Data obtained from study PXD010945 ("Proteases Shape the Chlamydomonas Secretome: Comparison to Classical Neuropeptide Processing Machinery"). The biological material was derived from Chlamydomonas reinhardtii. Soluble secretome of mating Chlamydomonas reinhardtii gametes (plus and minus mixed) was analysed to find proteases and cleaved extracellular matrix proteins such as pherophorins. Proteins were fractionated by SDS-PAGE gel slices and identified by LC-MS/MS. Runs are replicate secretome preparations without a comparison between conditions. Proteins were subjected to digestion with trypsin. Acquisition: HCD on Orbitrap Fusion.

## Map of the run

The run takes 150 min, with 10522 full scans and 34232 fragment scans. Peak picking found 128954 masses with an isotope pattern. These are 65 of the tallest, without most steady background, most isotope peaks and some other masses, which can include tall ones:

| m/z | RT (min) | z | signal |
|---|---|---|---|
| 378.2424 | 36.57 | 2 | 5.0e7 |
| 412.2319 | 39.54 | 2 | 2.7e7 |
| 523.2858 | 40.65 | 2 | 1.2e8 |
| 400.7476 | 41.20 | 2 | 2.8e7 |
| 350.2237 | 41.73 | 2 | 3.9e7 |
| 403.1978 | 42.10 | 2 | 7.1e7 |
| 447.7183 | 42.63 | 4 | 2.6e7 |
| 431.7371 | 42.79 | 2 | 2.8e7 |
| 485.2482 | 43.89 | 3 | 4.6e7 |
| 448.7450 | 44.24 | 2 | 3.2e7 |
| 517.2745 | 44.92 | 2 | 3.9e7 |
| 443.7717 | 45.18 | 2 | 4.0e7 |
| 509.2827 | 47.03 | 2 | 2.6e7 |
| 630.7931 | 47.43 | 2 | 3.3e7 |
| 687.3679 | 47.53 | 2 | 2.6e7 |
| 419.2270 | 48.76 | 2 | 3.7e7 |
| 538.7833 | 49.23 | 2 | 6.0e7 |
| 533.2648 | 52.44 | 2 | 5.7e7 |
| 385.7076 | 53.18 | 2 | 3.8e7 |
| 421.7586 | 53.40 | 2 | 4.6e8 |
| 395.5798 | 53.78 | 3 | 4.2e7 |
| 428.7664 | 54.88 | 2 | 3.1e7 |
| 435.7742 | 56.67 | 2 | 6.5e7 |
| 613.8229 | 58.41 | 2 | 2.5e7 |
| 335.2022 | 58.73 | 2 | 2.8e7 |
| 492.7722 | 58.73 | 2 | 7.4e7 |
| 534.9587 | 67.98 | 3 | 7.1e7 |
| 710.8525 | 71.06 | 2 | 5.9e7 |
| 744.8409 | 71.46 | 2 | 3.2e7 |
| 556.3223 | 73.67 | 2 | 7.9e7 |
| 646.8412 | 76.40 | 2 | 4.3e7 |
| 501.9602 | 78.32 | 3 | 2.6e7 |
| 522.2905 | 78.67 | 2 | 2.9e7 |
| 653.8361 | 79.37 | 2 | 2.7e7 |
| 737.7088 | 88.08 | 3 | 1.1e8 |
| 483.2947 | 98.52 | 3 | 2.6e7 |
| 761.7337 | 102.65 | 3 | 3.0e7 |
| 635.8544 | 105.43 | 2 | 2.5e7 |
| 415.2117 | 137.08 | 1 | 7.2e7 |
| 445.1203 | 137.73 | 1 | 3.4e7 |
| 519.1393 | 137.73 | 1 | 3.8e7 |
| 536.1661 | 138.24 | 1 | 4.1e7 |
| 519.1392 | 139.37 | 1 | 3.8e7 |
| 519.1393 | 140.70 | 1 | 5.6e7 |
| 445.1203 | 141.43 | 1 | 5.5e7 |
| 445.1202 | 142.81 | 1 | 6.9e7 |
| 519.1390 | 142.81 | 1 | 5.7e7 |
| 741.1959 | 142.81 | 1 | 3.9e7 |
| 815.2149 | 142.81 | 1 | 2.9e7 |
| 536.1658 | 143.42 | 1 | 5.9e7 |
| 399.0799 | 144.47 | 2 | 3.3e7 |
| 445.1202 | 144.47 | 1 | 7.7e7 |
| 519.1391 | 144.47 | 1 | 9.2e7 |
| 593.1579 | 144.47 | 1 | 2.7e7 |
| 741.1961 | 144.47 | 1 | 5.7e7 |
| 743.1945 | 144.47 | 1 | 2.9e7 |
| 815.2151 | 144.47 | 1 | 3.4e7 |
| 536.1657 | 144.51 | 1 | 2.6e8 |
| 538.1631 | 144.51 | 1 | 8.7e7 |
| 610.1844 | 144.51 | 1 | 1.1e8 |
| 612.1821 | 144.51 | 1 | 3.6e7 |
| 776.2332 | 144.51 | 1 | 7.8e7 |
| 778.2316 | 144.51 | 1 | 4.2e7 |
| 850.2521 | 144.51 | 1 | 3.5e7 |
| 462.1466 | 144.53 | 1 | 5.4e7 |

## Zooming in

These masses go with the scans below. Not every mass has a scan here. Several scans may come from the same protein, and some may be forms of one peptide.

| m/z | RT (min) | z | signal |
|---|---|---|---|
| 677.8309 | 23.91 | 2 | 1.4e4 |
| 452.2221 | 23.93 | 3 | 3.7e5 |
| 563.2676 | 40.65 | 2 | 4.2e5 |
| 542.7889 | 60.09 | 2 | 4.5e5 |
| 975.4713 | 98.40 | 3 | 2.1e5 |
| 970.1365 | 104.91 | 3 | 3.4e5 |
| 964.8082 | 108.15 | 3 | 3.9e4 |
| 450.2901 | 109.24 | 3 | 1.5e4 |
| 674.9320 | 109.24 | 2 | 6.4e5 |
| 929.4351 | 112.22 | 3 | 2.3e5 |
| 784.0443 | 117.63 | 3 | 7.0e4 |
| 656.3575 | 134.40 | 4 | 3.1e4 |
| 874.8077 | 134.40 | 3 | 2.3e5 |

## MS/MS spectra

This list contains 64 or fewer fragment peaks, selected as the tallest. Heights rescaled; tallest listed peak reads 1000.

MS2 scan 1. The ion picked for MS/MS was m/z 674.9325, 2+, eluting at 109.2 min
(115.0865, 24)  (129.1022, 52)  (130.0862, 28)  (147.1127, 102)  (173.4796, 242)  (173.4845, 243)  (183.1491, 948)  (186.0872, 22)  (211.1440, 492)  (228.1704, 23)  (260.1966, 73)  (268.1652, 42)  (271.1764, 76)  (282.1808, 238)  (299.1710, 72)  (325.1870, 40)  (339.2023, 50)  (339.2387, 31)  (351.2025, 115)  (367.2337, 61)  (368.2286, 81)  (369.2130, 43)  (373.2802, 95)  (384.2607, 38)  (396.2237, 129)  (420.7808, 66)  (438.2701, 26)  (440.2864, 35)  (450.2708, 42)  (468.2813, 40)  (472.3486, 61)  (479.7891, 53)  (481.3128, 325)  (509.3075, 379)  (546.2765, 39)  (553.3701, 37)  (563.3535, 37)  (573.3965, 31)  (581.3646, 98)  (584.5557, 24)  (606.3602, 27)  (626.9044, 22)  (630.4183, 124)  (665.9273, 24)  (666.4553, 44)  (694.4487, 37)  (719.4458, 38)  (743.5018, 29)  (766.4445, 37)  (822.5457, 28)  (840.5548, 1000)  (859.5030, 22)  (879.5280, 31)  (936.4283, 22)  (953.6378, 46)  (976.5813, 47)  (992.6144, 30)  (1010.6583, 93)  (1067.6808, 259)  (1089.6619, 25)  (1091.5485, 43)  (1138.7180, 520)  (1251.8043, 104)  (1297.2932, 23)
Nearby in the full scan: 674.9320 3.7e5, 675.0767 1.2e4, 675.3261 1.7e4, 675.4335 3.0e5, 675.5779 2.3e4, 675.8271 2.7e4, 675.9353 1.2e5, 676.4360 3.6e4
Match: PLAGGLPIGTVLLK (0.99)
From: acetylornithine transaminase (ARG9, A8J933)
Labelled peaks: 129.1022 is y1-H2O; 130.0862 is y1-NH3; 147.1127 is y1; 183.1491 is a2; 186.0872 is int(AGG); 211.1440 is b2; 260.1966 is y2; 268.1652 is int(GLP); 282.1808 is b3; 299.1710 is int(LAGG); 325.1870 is int(GGLP); 339.2023 is b4; 368.2286 is a5; 369.2130 is int(PIGT); 373.2802 is y3; 396.2237 is b5; 420.7808 is y8++; 468.2813 is int(PIGTV); 472.3486 is y4; 481.3128 is a6; 509.3075 is b6; 573.3965 is y5; 581.3646 is int(PIGTVL); 606.3602 is b7; 630.4183 is y6; 665.9273 is p-H2O++; 719.4458 is b8; 743.5018 is y7; 822.5457 is y8-H2O; 840.5548 is y8; 859.5030 is b10-H2O; 953.6378 is y9; 976.5813 is b11; 1010.6583 is y10; 1067.6808 is y11; 1089.6619 is b12; 1138.7180 is y12; 1251.8043 is y13

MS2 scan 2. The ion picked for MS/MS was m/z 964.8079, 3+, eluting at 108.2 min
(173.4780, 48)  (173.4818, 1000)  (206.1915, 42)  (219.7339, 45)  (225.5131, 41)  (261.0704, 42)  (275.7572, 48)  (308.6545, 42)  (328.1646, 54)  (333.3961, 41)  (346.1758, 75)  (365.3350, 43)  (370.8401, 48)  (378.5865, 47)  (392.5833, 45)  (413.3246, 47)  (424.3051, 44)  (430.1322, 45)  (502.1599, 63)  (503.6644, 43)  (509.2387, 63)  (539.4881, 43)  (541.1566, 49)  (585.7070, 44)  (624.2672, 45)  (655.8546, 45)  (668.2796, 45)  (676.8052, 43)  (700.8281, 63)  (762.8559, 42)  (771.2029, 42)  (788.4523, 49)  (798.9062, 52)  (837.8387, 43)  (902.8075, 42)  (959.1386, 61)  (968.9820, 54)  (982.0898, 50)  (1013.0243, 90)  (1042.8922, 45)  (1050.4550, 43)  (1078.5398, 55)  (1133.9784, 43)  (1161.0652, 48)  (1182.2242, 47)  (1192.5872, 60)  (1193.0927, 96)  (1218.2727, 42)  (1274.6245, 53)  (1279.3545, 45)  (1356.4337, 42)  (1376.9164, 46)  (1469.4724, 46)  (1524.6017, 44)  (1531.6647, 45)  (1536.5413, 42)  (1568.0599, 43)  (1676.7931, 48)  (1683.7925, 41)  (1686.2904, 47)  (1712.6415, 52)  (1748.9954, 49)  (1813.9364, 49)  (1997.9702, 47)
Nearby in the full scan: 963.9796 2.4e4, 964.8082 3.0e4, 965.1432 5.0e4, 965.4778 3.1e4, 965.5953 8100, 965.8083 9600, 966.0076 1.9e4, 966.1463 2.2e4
Match: TPFYPMMPGHQLAEYNNLESAAAVIK (0.60)
From: acetylornithine transaminase (ARG9, A8J933), if the peptide is right
Labelled peaks: 328.1646 is b3-H2O; 346.1758 is b3; 509.2387 is b4; 700.8281 is b12++; 788.4523 is y8; 959.1386 is p-NH3+++; 1013.0243 is y19++; 1078.5398 is y20++; 1192.5872 is y22++; 1193.0927 is y22++ M+1

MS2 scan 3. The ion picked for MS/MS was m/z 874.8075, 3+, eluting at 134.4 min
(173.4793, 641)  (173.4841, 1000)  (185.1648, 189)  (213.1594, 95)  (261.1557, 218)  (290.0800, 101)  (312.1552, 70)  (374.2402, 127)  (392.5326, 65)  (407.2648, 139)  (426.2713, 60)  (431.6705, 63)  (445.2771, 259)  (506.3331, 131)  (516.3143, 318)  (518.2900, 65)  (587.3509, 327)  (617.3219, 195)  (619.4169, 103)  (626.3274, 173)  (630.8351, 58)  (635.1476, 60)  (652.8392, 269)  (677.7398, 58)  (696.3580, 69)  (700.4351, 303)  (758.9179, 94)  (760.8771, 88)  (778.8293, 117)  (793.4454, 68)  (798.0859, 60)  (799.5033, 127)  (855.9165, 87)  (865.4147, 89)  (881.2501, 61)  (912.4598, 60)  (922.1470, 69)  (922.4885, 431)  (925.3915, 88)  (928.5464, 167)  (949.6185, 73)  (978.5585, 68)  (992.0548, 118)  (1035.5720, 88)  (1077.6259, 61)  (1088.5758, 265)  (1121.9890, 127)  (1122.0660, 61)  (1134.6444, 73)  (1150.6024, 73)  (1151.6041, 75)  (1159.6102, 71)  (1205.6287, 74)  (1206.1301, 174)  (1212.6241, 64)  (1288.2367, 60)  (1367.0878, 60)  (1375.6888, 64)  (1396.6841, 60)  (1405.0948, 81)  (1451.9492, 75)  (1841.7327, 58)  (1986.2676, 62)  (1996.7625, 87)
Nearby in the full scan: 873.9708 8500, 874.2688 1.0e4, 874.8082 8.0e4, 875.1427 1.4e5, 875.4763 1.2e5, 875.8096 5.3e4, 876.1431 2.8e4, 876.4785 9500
Match: LVPPLVVTDAEIDTAC(+57.02)EVLAAALNK (0.98)
From: acetylornithine transaminase (ARG9, A8J933)
Labelled peaks: 185.1648 is a2; 213.1594 is b2; 261.1557 is y2; 374.2402 is y3; 407.2648 is b4; 445.2771 is y4; 506.3331 is int(PPLVV); 516.3143 is y5; 587.3509 is y6; 619.4169 is b6; 630.8351 is y12++; 700.4351 is y7; 799.5033 is y8; 928.5464 is y9; 1088.5758 is y10; 1134.6444 is b11; 1159.6102 is y11; 1205.6287 is y23++; 1206.1301 is y23++ M+1; 1375.6888 is y13

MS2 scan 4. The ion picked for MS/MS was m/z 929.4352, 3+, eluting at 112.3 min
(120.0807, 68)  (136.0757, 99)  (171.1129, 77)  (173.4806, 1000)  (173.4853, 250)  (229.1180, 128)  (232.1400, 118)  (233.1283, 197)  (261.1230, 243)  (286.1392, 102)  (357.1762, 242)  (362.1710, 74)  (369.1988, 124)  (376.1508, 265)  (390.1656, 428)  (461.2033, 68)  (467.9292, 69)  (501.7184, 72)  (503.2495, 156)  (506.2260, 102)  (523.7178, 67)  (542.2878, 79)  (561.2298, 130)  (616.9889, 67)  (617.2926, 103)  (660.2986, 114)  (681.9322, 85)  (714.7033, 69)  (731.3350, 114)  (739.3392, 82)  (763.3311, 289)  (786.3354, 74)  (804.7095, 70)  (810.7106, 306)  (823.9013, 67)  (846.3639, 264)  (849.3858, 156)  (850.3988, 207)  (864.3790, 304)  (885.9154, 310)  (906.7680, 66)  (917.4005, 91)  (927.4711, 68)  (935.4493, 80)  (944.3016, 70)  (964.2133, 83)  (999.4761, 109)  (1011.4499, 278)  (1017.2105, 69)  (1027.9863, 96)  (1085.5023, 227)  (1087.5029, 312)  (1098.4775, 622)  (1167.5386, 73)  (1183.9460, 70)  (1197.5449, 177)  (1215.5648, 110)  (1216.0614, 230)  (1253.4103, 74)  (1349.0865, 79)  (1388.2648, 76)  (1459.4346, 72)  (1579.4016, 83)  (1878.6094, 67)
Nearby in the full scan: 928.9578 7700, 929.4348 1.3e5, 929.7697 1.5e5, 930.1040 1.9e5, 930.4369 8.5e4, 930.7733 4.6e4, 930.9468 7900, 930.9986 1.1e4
Match: AGIDPYDGGAVAPYELVSFTSC(+57.02)FHGR (0.99)
From: acetylornithine transaminase (ARG9, A8J933)
Labelled peaks: 120.0807 is imm F; 136.0757 is imm Y; 171.1129 is int(GI); 229.1180 is int(ID); 232.1400 is y2; 233.1283 is int(PY-CO); 261.1230 is int(PY); 286.1392 is int(GID); 357.1762 is b4; 369.1988 is y3; 376.1508 is int(DPY); 390.1656 is int(PYE); 461.2033 is int(APYE); 503.2495 is int(PYEL); 506.2260 is y8++; 561.2298 is int(PYDGGA); 617.2926 is b6; 763.3311 is y6; 846.3639 is b9; 850.3988 is y14++; 864.3790 is y7; 885.9154 is y15++; 917.4005 is b10; 935.4493 is y16++; 999.4761 is y18++; 1011.4499 is y8; 1027.9863 is y19++; 1085.5023 is y20++; 1087.5029 is b12; 1098.4775 is y9; 1197.5449 is y10; 1215.5648 is y22++; 1216.0614 is y22++ M+1

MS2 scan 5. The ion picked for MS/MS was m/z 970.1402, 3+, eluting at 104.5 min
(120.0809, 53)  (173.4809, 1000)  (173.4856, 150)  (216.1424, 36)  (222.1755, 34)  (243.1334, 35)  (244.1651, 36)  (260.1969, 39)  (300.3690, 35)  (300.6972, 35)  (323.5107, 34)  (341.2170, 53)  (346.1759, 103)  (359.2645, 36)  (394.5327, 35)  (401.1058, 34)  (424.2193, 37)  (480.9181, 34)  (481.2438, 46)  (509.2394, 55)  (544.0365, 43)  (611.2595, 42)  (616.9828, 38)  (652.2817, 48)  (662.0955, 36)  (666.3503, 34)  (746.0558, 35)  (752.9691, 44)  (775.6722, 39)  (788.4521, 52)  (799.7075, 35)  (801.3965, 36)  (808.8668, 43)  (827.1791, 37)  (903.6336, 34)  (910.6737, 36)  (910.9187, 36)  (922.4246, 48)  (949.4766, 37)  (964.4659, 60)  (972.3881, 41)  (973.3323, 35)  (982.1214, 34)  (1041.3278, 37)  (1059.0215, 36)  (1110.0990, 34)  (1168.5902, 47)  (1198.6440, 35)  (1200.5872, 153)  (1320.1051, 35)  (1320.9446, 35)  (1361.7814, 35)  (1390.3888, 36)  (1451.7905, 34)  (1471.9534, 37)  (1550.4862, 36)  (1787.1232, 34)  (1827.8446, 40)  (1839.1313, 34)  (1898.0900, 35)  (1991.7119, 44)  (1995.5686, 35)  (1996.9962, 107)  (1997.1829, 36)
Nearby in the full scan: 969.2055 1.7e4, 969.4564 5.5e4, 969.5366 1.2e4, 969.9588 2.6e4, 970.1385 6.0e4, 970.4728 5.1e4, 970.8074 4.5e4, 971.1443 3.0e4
Match: TPFYPM(+15.99)MPGHQLAEYNNLESAAAVIK (0.45); or TPFYPMM(+15.99)PGHQLAEYNNLESAAAVIK (0.45)
From: acetylornithine transaminase (ARG9, A8J933)
Labelled peaks, taking the likeliest candidate: 120.0809 is imm F; 260.1969 is y2; 346.1759 is b3; 359.2645 is y3; 481.2438 is a4; 509.2394 is b4; 652.2817 is b11++; 788.4521 is y8; 808.8668 is b14++; 964.4659 is p-NH3+++; 1168.5902 is y22-CH4SO++; 1200.5872 is y22++

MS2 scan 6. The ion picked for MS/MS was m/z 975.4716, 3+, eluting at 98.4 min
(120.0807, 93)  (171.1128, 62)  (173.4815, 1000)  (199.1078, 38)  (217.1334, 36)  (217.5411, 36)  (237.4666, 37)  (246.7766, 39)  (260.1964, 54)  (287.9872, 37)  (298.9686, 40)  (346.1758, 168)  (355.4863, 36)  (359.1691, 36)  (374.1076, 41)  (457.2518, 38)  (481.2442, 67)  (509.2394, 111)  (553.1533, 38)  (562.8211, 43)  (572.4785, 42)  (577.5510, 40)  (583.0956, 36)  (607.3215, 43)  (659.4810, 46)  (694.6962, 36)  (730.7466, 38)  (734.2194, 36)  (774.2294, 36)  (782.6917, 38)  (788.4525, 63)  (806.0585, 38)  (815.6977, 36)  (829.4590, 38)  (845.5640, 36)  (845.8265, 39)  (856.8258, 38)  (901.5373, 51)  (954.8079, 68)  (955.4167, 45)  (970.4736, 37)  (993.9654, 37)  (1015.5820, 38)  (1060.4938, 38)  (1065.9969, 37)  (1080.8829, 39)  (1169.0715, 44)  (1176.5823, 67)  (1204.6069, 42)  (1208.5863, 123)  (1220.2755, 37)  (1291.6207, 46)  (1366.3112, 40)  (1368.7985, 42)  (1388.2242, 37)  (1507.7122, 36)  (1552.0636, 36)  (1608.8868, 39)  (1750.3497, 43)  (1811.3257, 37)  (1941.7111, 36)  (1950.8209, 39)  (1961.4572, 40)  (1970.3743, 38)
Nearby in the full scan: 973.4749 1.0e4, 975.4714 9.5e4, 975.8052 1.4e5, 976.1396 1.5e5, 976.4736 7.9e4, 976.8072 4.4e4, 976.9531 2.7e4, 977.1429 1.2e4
Match: TPFYPM(+15.99)M(+15.99)PGHQLAEYNNLESAAAVIK (0.90)
From: acetylornithine transaminase (ARG9, A8J933)
Labelled peaks: 120.0807 is imm F; 171.1128 is a2; 199.1078 is b2; 260.1964 is y2; 346.1758 is b3; 481.2442 is a4; 509.2394 is b4; 788.4525 is y8; 901.5373 is y9; 955.4167 is b16++; 1015.5820 is y10; 1176.5823 is y22-CH4SO++; 1208.5863 is y22++

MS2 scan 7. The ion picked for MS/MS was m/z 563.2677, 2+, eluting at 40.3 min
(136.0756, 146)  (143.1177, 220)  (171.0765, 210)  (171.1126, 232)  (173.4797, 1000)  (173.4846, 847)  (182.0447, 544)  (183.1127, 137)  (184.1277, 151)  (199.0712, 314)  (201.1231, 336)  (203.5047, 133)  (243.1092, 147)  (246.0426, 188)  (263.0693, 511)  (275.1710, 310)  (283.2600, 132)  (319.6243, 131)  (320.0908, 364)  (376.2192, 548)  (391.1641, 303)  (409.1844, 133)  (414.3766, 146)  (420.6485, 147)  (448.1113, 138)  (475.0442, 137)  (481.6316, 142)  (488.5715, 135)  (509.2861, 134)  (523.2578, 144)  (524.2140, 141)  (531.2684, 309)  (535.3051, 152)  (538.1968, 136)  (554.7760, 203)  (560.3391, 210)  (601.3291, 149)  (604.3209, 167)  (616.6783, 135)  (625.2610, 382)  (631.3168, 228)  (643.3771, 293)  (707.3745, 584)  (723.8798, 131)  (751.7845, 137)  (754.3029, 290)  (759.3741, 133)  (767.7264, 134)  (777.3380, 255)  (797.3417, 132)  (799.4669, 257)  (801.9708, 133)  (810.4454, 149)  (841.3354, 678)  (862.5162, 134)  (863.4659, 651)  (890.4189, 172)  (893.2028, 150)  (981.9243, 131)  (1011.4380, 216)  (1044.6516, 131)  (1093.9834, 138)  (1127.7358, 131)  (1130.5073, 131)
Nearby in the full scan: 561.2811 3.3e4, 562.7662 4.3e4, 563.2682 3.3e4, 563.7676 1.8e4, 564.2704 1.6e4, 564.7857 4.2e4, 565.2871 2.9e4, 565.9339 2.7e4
Match: DM(+15.99)GVM(+15.99)AITAGK (0.99)
From: acetylornithine transaminase (ARG9, A8J933)
Labelled peaks: 199.0712 is b2-CH4SO; 263.0693 is b2; 275.1710 is y3; 320.0908 is b3; 376.2192 is y4; 531.2684 is p-CH4SO++; 560.3391 is y6; 643.3771 is y7-CH4SO; 707.3745 is y7; 799.4669 is y9-CH4SO; 863.4659 is y9
Another precursor seems to contribute: LGLSETDM(+15.99)SR, charge 2, m/z 562.77; its peaks: 171.1126 is b2; 409.1844 is y3; 524.2140 is y4; 625.2610 is y5; 754.3029 is y6; 841.3354 is y7; 1011.4380 is y9

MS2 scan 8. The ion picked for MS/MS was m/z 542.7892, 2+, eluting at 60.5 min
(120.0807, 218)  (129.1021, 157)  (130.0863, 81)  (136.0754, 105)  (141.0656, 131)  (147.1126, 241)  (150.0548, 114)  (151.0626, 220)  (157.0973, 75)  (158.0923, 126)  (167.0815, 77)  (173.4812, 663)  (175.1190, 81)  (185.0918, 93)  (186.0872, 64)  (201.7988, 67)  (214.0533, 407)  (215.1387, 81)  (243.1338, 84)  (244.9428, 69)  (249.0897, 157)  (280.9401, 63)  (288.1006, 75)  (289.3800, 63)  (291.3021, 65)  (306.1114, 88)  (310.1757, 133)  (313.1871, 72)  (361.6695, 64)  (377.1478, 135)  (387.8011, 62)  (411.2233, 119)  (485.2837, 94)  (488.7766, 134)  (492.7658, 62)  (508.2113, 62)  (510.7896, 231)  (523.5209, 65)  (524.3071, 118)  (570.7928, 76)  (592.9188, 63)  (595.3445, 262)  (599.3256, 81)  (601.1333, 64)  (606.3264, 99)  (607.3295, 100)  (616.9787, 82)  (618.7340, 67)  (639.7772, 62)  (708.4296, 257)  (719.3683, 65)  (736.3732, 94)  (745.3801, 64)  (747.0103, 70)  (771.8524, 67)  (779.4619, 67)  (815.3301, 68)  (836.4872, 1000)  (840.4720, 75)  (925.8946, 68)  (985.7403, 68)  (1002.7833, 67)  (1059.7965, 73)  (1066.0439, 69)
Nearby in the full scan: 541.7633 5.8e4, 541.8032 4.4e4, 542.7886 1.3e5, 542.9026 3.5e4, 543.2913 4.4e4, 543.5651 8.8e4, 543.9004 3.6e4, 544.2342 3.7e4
Match: TM(+15.99)GALALTYK (0.99)
From: acetylornithine transaminase (ARG9, A8J933)
Labelled peaks: 129.1021 is y1-H2O; 130.0863 is y1-NH3; 136.0754 is imm Y; 147.1126 is y1; 185.0918 is b2-CH4SO; 249.0897 is b2; 288.1006 is b3-H2O; 306.1114 is b3; 310.1757 is y2; 313.1871 is int(GALA); 377.1478 is b4; 411.2233 is y3; 510.7896 is p-CH4SO++; 524.3071 is y4; 595.3445 is y5; 708.4296 is y6; 779.4619 is y7; 836.4872 is y8

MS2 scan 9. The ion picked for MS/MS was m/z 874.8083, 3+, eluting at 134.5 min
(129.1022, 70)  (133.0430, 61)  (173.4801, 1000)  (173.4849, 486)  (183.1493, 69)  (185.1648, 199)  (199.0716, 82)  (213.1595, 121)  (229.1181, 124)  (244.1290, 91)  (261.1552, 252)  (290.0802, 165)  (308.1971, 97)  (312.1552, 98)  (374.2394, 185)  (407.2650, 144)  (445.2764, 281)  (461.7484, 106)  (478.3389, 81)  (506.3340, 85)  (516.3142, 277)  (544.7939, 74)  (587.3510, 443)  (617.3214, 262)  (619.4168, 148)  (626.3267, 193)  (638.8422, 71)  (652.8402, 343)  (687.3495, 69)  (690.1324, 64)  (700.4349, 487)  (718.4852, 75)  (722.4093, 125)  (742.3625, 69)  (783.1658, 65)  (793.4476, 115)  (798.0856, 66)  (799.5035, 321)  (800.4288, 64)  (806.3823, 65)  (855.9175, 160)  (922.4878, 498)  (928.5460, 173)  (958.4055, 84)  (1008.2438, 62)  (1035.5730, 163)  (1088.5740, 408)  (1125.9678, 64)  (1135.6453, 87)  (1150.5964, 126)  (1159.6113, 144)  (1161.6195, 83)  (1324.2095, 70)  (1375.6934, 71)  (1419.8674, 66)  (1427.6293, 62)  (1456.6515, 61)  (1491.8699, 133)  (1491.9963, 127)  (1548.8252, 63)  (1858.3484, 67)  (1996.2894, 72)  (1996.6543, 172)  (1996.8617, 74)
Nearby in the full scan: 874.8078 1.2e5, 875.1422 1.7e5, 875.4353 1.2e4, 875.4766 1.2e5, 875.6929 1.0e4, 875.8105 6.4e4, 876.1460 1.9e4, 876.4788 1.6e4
The same precursor as scan 3 and at about the same time. The peaks in common include that scan's y5, y6, y7, y8, y9, y10, y11 and y13.
Match: LVPPLVVTDAEIDTAC(+57.02)EVLAAALNK (0.98)
From: acetylornithine transaminase (ARG9, A8J933)
Labelled peaks: 129.1022 is y1-H2O; 133.0430 is imm C(cam); 185.1648 is a2; 213.1595 is b2; 244.1290 is y2-NH3; 261.1552 is y2; 308.1971 is int(PPL); 374.2394 is y3; 407.2650 is b4; 445.2764 is y4; 506.3340 is int(PPLVV); 516.3142 is y5; 544.7939 is y10++; 587.3510 is y6; 619.4168 is b6; 700.4349 is y7; 718.4852 is b7; 799.5035 is y8; 928.5460 is y9; 1088.5740 is y10; 1159.6113 is y11; 1375.6934 is y13

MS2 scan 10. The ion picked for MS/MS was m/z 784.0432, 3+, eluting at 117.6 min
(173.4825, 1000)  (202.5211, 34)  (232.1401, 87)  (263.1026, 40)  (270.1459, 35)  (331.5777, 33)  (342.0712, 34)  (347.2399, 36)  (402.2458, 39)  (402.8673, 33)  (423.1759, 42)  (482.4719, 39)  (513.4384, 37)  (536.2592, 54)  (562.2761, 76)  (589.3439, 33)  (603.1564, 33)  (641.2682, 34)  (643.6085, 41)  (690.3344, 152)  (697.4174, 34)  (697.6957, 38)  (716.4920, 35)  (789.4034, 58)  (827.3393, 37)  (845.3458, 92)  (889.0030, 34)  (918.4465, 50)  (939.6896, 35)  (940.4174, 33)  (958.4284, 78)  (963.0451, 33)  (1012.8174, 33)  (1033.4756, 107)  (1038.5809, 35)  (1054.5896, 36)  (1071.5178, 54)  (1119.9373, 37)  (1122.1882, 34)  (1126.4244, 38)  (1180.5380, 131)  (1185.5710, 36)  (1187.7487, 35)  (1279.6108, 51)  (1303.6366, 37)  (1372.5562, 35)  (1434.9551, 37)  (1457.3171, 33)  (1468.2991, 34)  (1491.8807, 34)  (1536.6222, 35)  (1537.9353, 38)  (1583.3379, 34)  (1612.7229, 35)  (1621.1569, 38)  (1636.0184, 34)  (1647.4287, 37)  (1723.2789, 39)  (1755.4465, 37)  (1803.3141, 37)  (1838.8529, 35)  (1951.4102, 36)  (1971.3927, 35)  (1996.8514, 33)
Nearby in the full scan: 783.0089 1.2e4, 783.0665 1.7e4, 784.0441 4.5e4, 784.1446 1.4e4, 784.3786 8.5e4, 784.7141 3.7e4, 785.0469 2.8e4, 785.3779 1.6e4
Match: QLC(+57.02)DEAGALLVFDEVQC(+57.02)GLGR (0.99)
From: acetylornithine transaminase (ARG9, A8J933)
Labelled peaks: 232.1401 is y2; 402.2458 is y4; 562.2761 is y5; 690.3344 is y6; 789.4034 is y7; 827.3393 is b8-H2O; 845.3458 is b8; 918.4465 is y8; 940.4174 is b9-H2O; 958.4284 is b9; 1033.4756 is y9; 1071.5178 is b10; 1180.5380 is y10; 1279.6108 is y11

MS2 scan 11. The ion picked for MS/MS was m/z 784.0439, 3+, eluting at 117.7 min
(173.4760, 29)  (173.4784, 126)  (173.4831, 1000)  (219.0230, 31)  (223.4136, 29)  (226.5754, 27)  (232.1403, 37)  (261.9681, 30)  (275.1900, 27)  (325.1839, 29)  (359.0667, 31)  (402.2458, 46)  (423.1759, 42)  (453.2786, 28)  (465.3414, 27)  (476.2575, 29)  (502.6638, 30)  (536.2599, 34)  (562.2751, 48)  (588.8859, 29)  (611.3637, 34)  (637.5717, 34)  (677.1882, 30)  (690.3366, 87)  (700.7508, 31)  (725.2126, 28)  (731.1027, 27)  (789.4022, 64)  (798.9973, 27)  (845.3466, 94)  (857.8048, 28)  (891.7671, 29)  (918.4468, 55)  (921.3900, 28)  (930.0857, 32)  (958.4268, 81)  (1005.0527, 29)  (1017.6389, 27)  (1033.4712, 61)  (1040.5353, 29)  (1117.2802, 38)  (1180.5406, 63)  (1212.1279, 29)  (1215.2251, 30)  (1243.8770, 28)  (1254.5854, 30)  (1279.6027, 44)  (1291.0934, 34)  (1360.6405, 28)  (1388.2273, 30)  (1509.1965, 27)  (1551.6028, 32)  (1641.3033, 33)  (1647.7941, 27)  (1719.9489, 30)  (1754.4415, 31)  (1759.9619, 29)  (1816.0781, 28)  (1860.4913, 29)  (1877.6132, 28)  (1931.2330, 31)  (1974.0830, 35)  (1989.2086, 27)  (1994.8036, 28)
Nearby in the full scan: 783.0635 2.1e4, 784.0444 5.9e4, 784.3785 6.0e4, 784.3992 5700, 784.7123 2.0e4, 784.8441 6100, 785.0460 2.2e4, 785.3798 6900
Same precursor as scan 10 and at about the same time. Recurring here: scan 10's y4, y5, y6, y7, y8, y9, y10 and y11.
Match: QLC(+57.02)DEAGALLVFDEVQC(+57.02)GLGR (0.99)
From: acetylornithine transaminase (ARG9, A8J933)
Labelled peaks: 232.1403 is y2; 402.2458 is y4; 562.2751 is y5; 690.3366 is y6; 789.4022 is y7; 845.3466 is b8; 918.4468 is y8; 958.4268 is b9; 1033.4712 is y9; 1180.5406 is y10; 1279.6027 is y11

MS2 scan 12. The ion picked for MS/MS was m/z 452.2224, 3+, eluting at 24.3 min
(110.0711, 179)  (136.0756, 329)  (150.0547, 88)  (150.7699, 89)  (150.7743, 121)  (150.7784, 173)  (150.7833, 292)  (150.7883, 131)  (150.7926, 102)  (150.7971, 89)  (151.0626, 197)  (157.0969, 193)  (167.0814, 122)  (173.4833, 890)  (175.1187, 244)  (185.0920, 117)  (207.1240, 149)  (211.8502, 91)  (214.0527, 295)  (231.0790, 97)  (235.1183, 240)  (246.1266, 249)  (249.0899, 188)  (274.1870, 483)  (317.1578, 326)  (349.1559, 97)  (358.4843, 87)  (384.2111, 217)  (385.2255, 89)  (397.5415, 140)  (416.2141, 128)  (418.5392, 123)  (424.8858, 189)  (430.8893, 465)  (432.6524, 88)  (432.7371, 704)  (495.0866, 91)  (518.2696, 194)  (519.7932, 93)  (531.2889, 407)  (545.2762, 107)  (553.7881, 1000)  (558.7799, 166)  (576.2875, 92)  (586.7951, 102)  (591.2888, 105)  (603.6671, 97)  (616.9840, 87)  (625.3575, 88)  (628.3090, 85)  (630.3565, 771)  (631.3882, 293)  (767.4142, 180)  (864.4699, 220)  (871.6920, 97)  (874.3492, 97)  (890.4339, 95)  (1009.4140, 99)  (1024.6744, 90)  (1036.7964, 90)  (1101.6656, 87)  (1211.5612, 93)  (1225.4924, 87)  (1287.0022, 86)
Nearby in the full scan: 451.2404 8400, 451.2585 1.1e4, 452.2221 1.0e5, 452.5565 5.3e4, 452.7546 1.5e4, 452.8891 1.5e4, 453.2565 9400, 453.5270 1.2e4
Match: TM(+15.99)AGNPHVQEVR (0.99)
From: acetylornithine transaminase (ARG9, A8J933)
Labelled peaks: 110.0711 is imm H; 175.1187 is y1; 185.0920 is b2-CH4SO; 231.0790 is b2-H2O; 249.0899 is b2; 274.1870 is y2; 384.2111 is y6++; 418.5392 is y11+++; 430.8893 is p-CH4SO+++; 432.7371 is y7++; 518.2696 is y9++; 531.2889 is y4; 545.2762 is y10-NH3++; 553.7881 is y10++; 591.2888 is int(PHVQE); 630.3565 is y5; 767.4142 is y6; 864.4699 is y7

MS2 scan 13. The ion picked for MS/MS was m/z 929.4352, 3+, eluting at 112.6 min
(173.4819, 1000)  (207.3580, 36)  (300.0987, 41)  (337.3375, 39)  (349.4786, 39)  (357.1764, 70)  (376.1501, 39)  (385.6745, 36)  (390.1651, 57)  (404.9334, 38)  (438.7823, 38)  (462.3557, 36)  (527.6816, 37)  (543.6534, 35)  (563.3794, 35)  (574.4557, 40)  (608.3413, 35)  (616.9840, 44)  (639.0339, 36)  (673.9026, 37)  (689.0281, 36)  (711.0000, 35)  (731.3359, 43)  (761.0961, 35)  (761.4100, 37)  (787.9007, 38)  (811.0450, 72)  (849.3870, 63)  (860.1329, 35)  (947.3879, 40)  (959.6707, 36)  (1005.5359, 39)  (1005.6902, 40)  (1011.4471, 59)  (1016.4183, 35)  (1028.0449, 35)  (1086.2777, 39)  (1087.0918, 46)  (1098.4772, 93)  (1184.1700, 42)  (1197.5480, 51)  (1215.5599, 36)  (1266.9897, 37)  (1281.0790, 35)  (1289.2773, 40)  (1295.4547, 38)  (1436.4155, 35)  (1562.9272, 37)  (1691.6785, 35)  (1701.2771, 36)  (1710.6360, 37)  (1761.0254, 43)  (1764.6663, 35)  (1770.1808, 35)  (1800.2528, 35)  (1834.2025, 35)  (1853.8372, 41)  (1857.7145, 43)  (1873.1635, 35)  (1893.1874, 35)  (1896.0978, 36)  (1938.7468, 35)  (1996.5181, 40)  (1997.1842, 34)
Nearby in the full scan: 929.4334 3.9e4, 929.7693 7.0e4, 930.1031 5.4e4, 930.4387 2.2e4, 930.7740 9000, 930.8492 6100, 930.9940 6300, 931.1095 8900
The same precursor as scan 4 and at about the same time. Shared peaks include scan 4's b4, y8, y9, y10 and y22++.
Match: AGIDPYDGGAVAPYELVSFTSC(+57.02)FHGR (0.60)
From: acetylornithine transaminase (ARG9, A8J933), if the peptide is right
Labelled peaks: 357.1764 is b4; 1011.4471 is y8; 1098.4772 is y9; 1197.5480 is y10; 1215.5599 is y22++

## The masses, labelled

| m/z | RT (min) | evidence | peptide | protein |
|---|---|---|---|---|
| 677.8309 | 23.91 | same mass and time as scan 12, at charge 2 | TM(+15.99)AGNPHVQEVR | ARG9 |
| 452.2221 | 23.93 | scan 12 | TM(+15.99)AGNPHVQEVR | ARG9 |
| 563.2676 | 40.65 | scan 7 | DM(+15.99)GVM(+15.99)AITAGK | ARG9 |
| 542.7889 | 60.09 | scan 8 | TM(+15.99)GALALTYK | ARG9 |
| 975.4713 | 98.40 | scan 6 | TPFYPM(+15.99)M(+15.99)PGHQLAEYNNLESAAAVIK | ARG9 |
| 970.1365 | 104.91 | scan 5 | TPFYPM(+15.99)MPGHQLAEYNNLESAAAVIK (site uncertain) | ARG9 |
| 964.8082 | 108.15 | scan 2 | TPFYPMMPGHQLAEYNNLESAAAVIK (uncertain) | ARG9, if the peptide is right |
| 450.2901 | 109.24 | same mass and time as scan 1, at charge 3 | PLAGGLPIGTVLLK | ARG9 |
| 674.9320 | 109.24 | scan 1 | PLAGGLPIGTVLLK | ARG9 |
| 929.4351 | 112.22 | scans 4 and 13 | AGIDPYDGGAVAPYELVSFTSC(+57.02)FHGR | ARG9 |
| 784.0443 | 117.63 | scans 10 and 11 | QLC(+57.02)DEAGALLVFDEVQC(+57.02)GLGR | ARG9 |
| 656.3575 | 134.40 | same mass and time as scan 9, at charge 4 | LVPPLVVTDAEIDTAC(+57.02)EVLAAALNK | ARG9 |
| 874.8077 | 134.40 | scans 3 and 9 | LVPPLVVTDAEIDTAC(+57.02)EVLAAALNK | ARG9 |

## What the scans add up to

- Scans 1, 3, 4, 5, 6, 7, 8, 9, 10, 11 and 12: 8 peptides of acetylornithine transaminase (ARG9, A8J933). These scans cover residues 175-210, 215-240, 271-291, 313-326, 382-393, 416-426 and 432-456 of its 460 residues. Scans 2 and 13 may belong here too.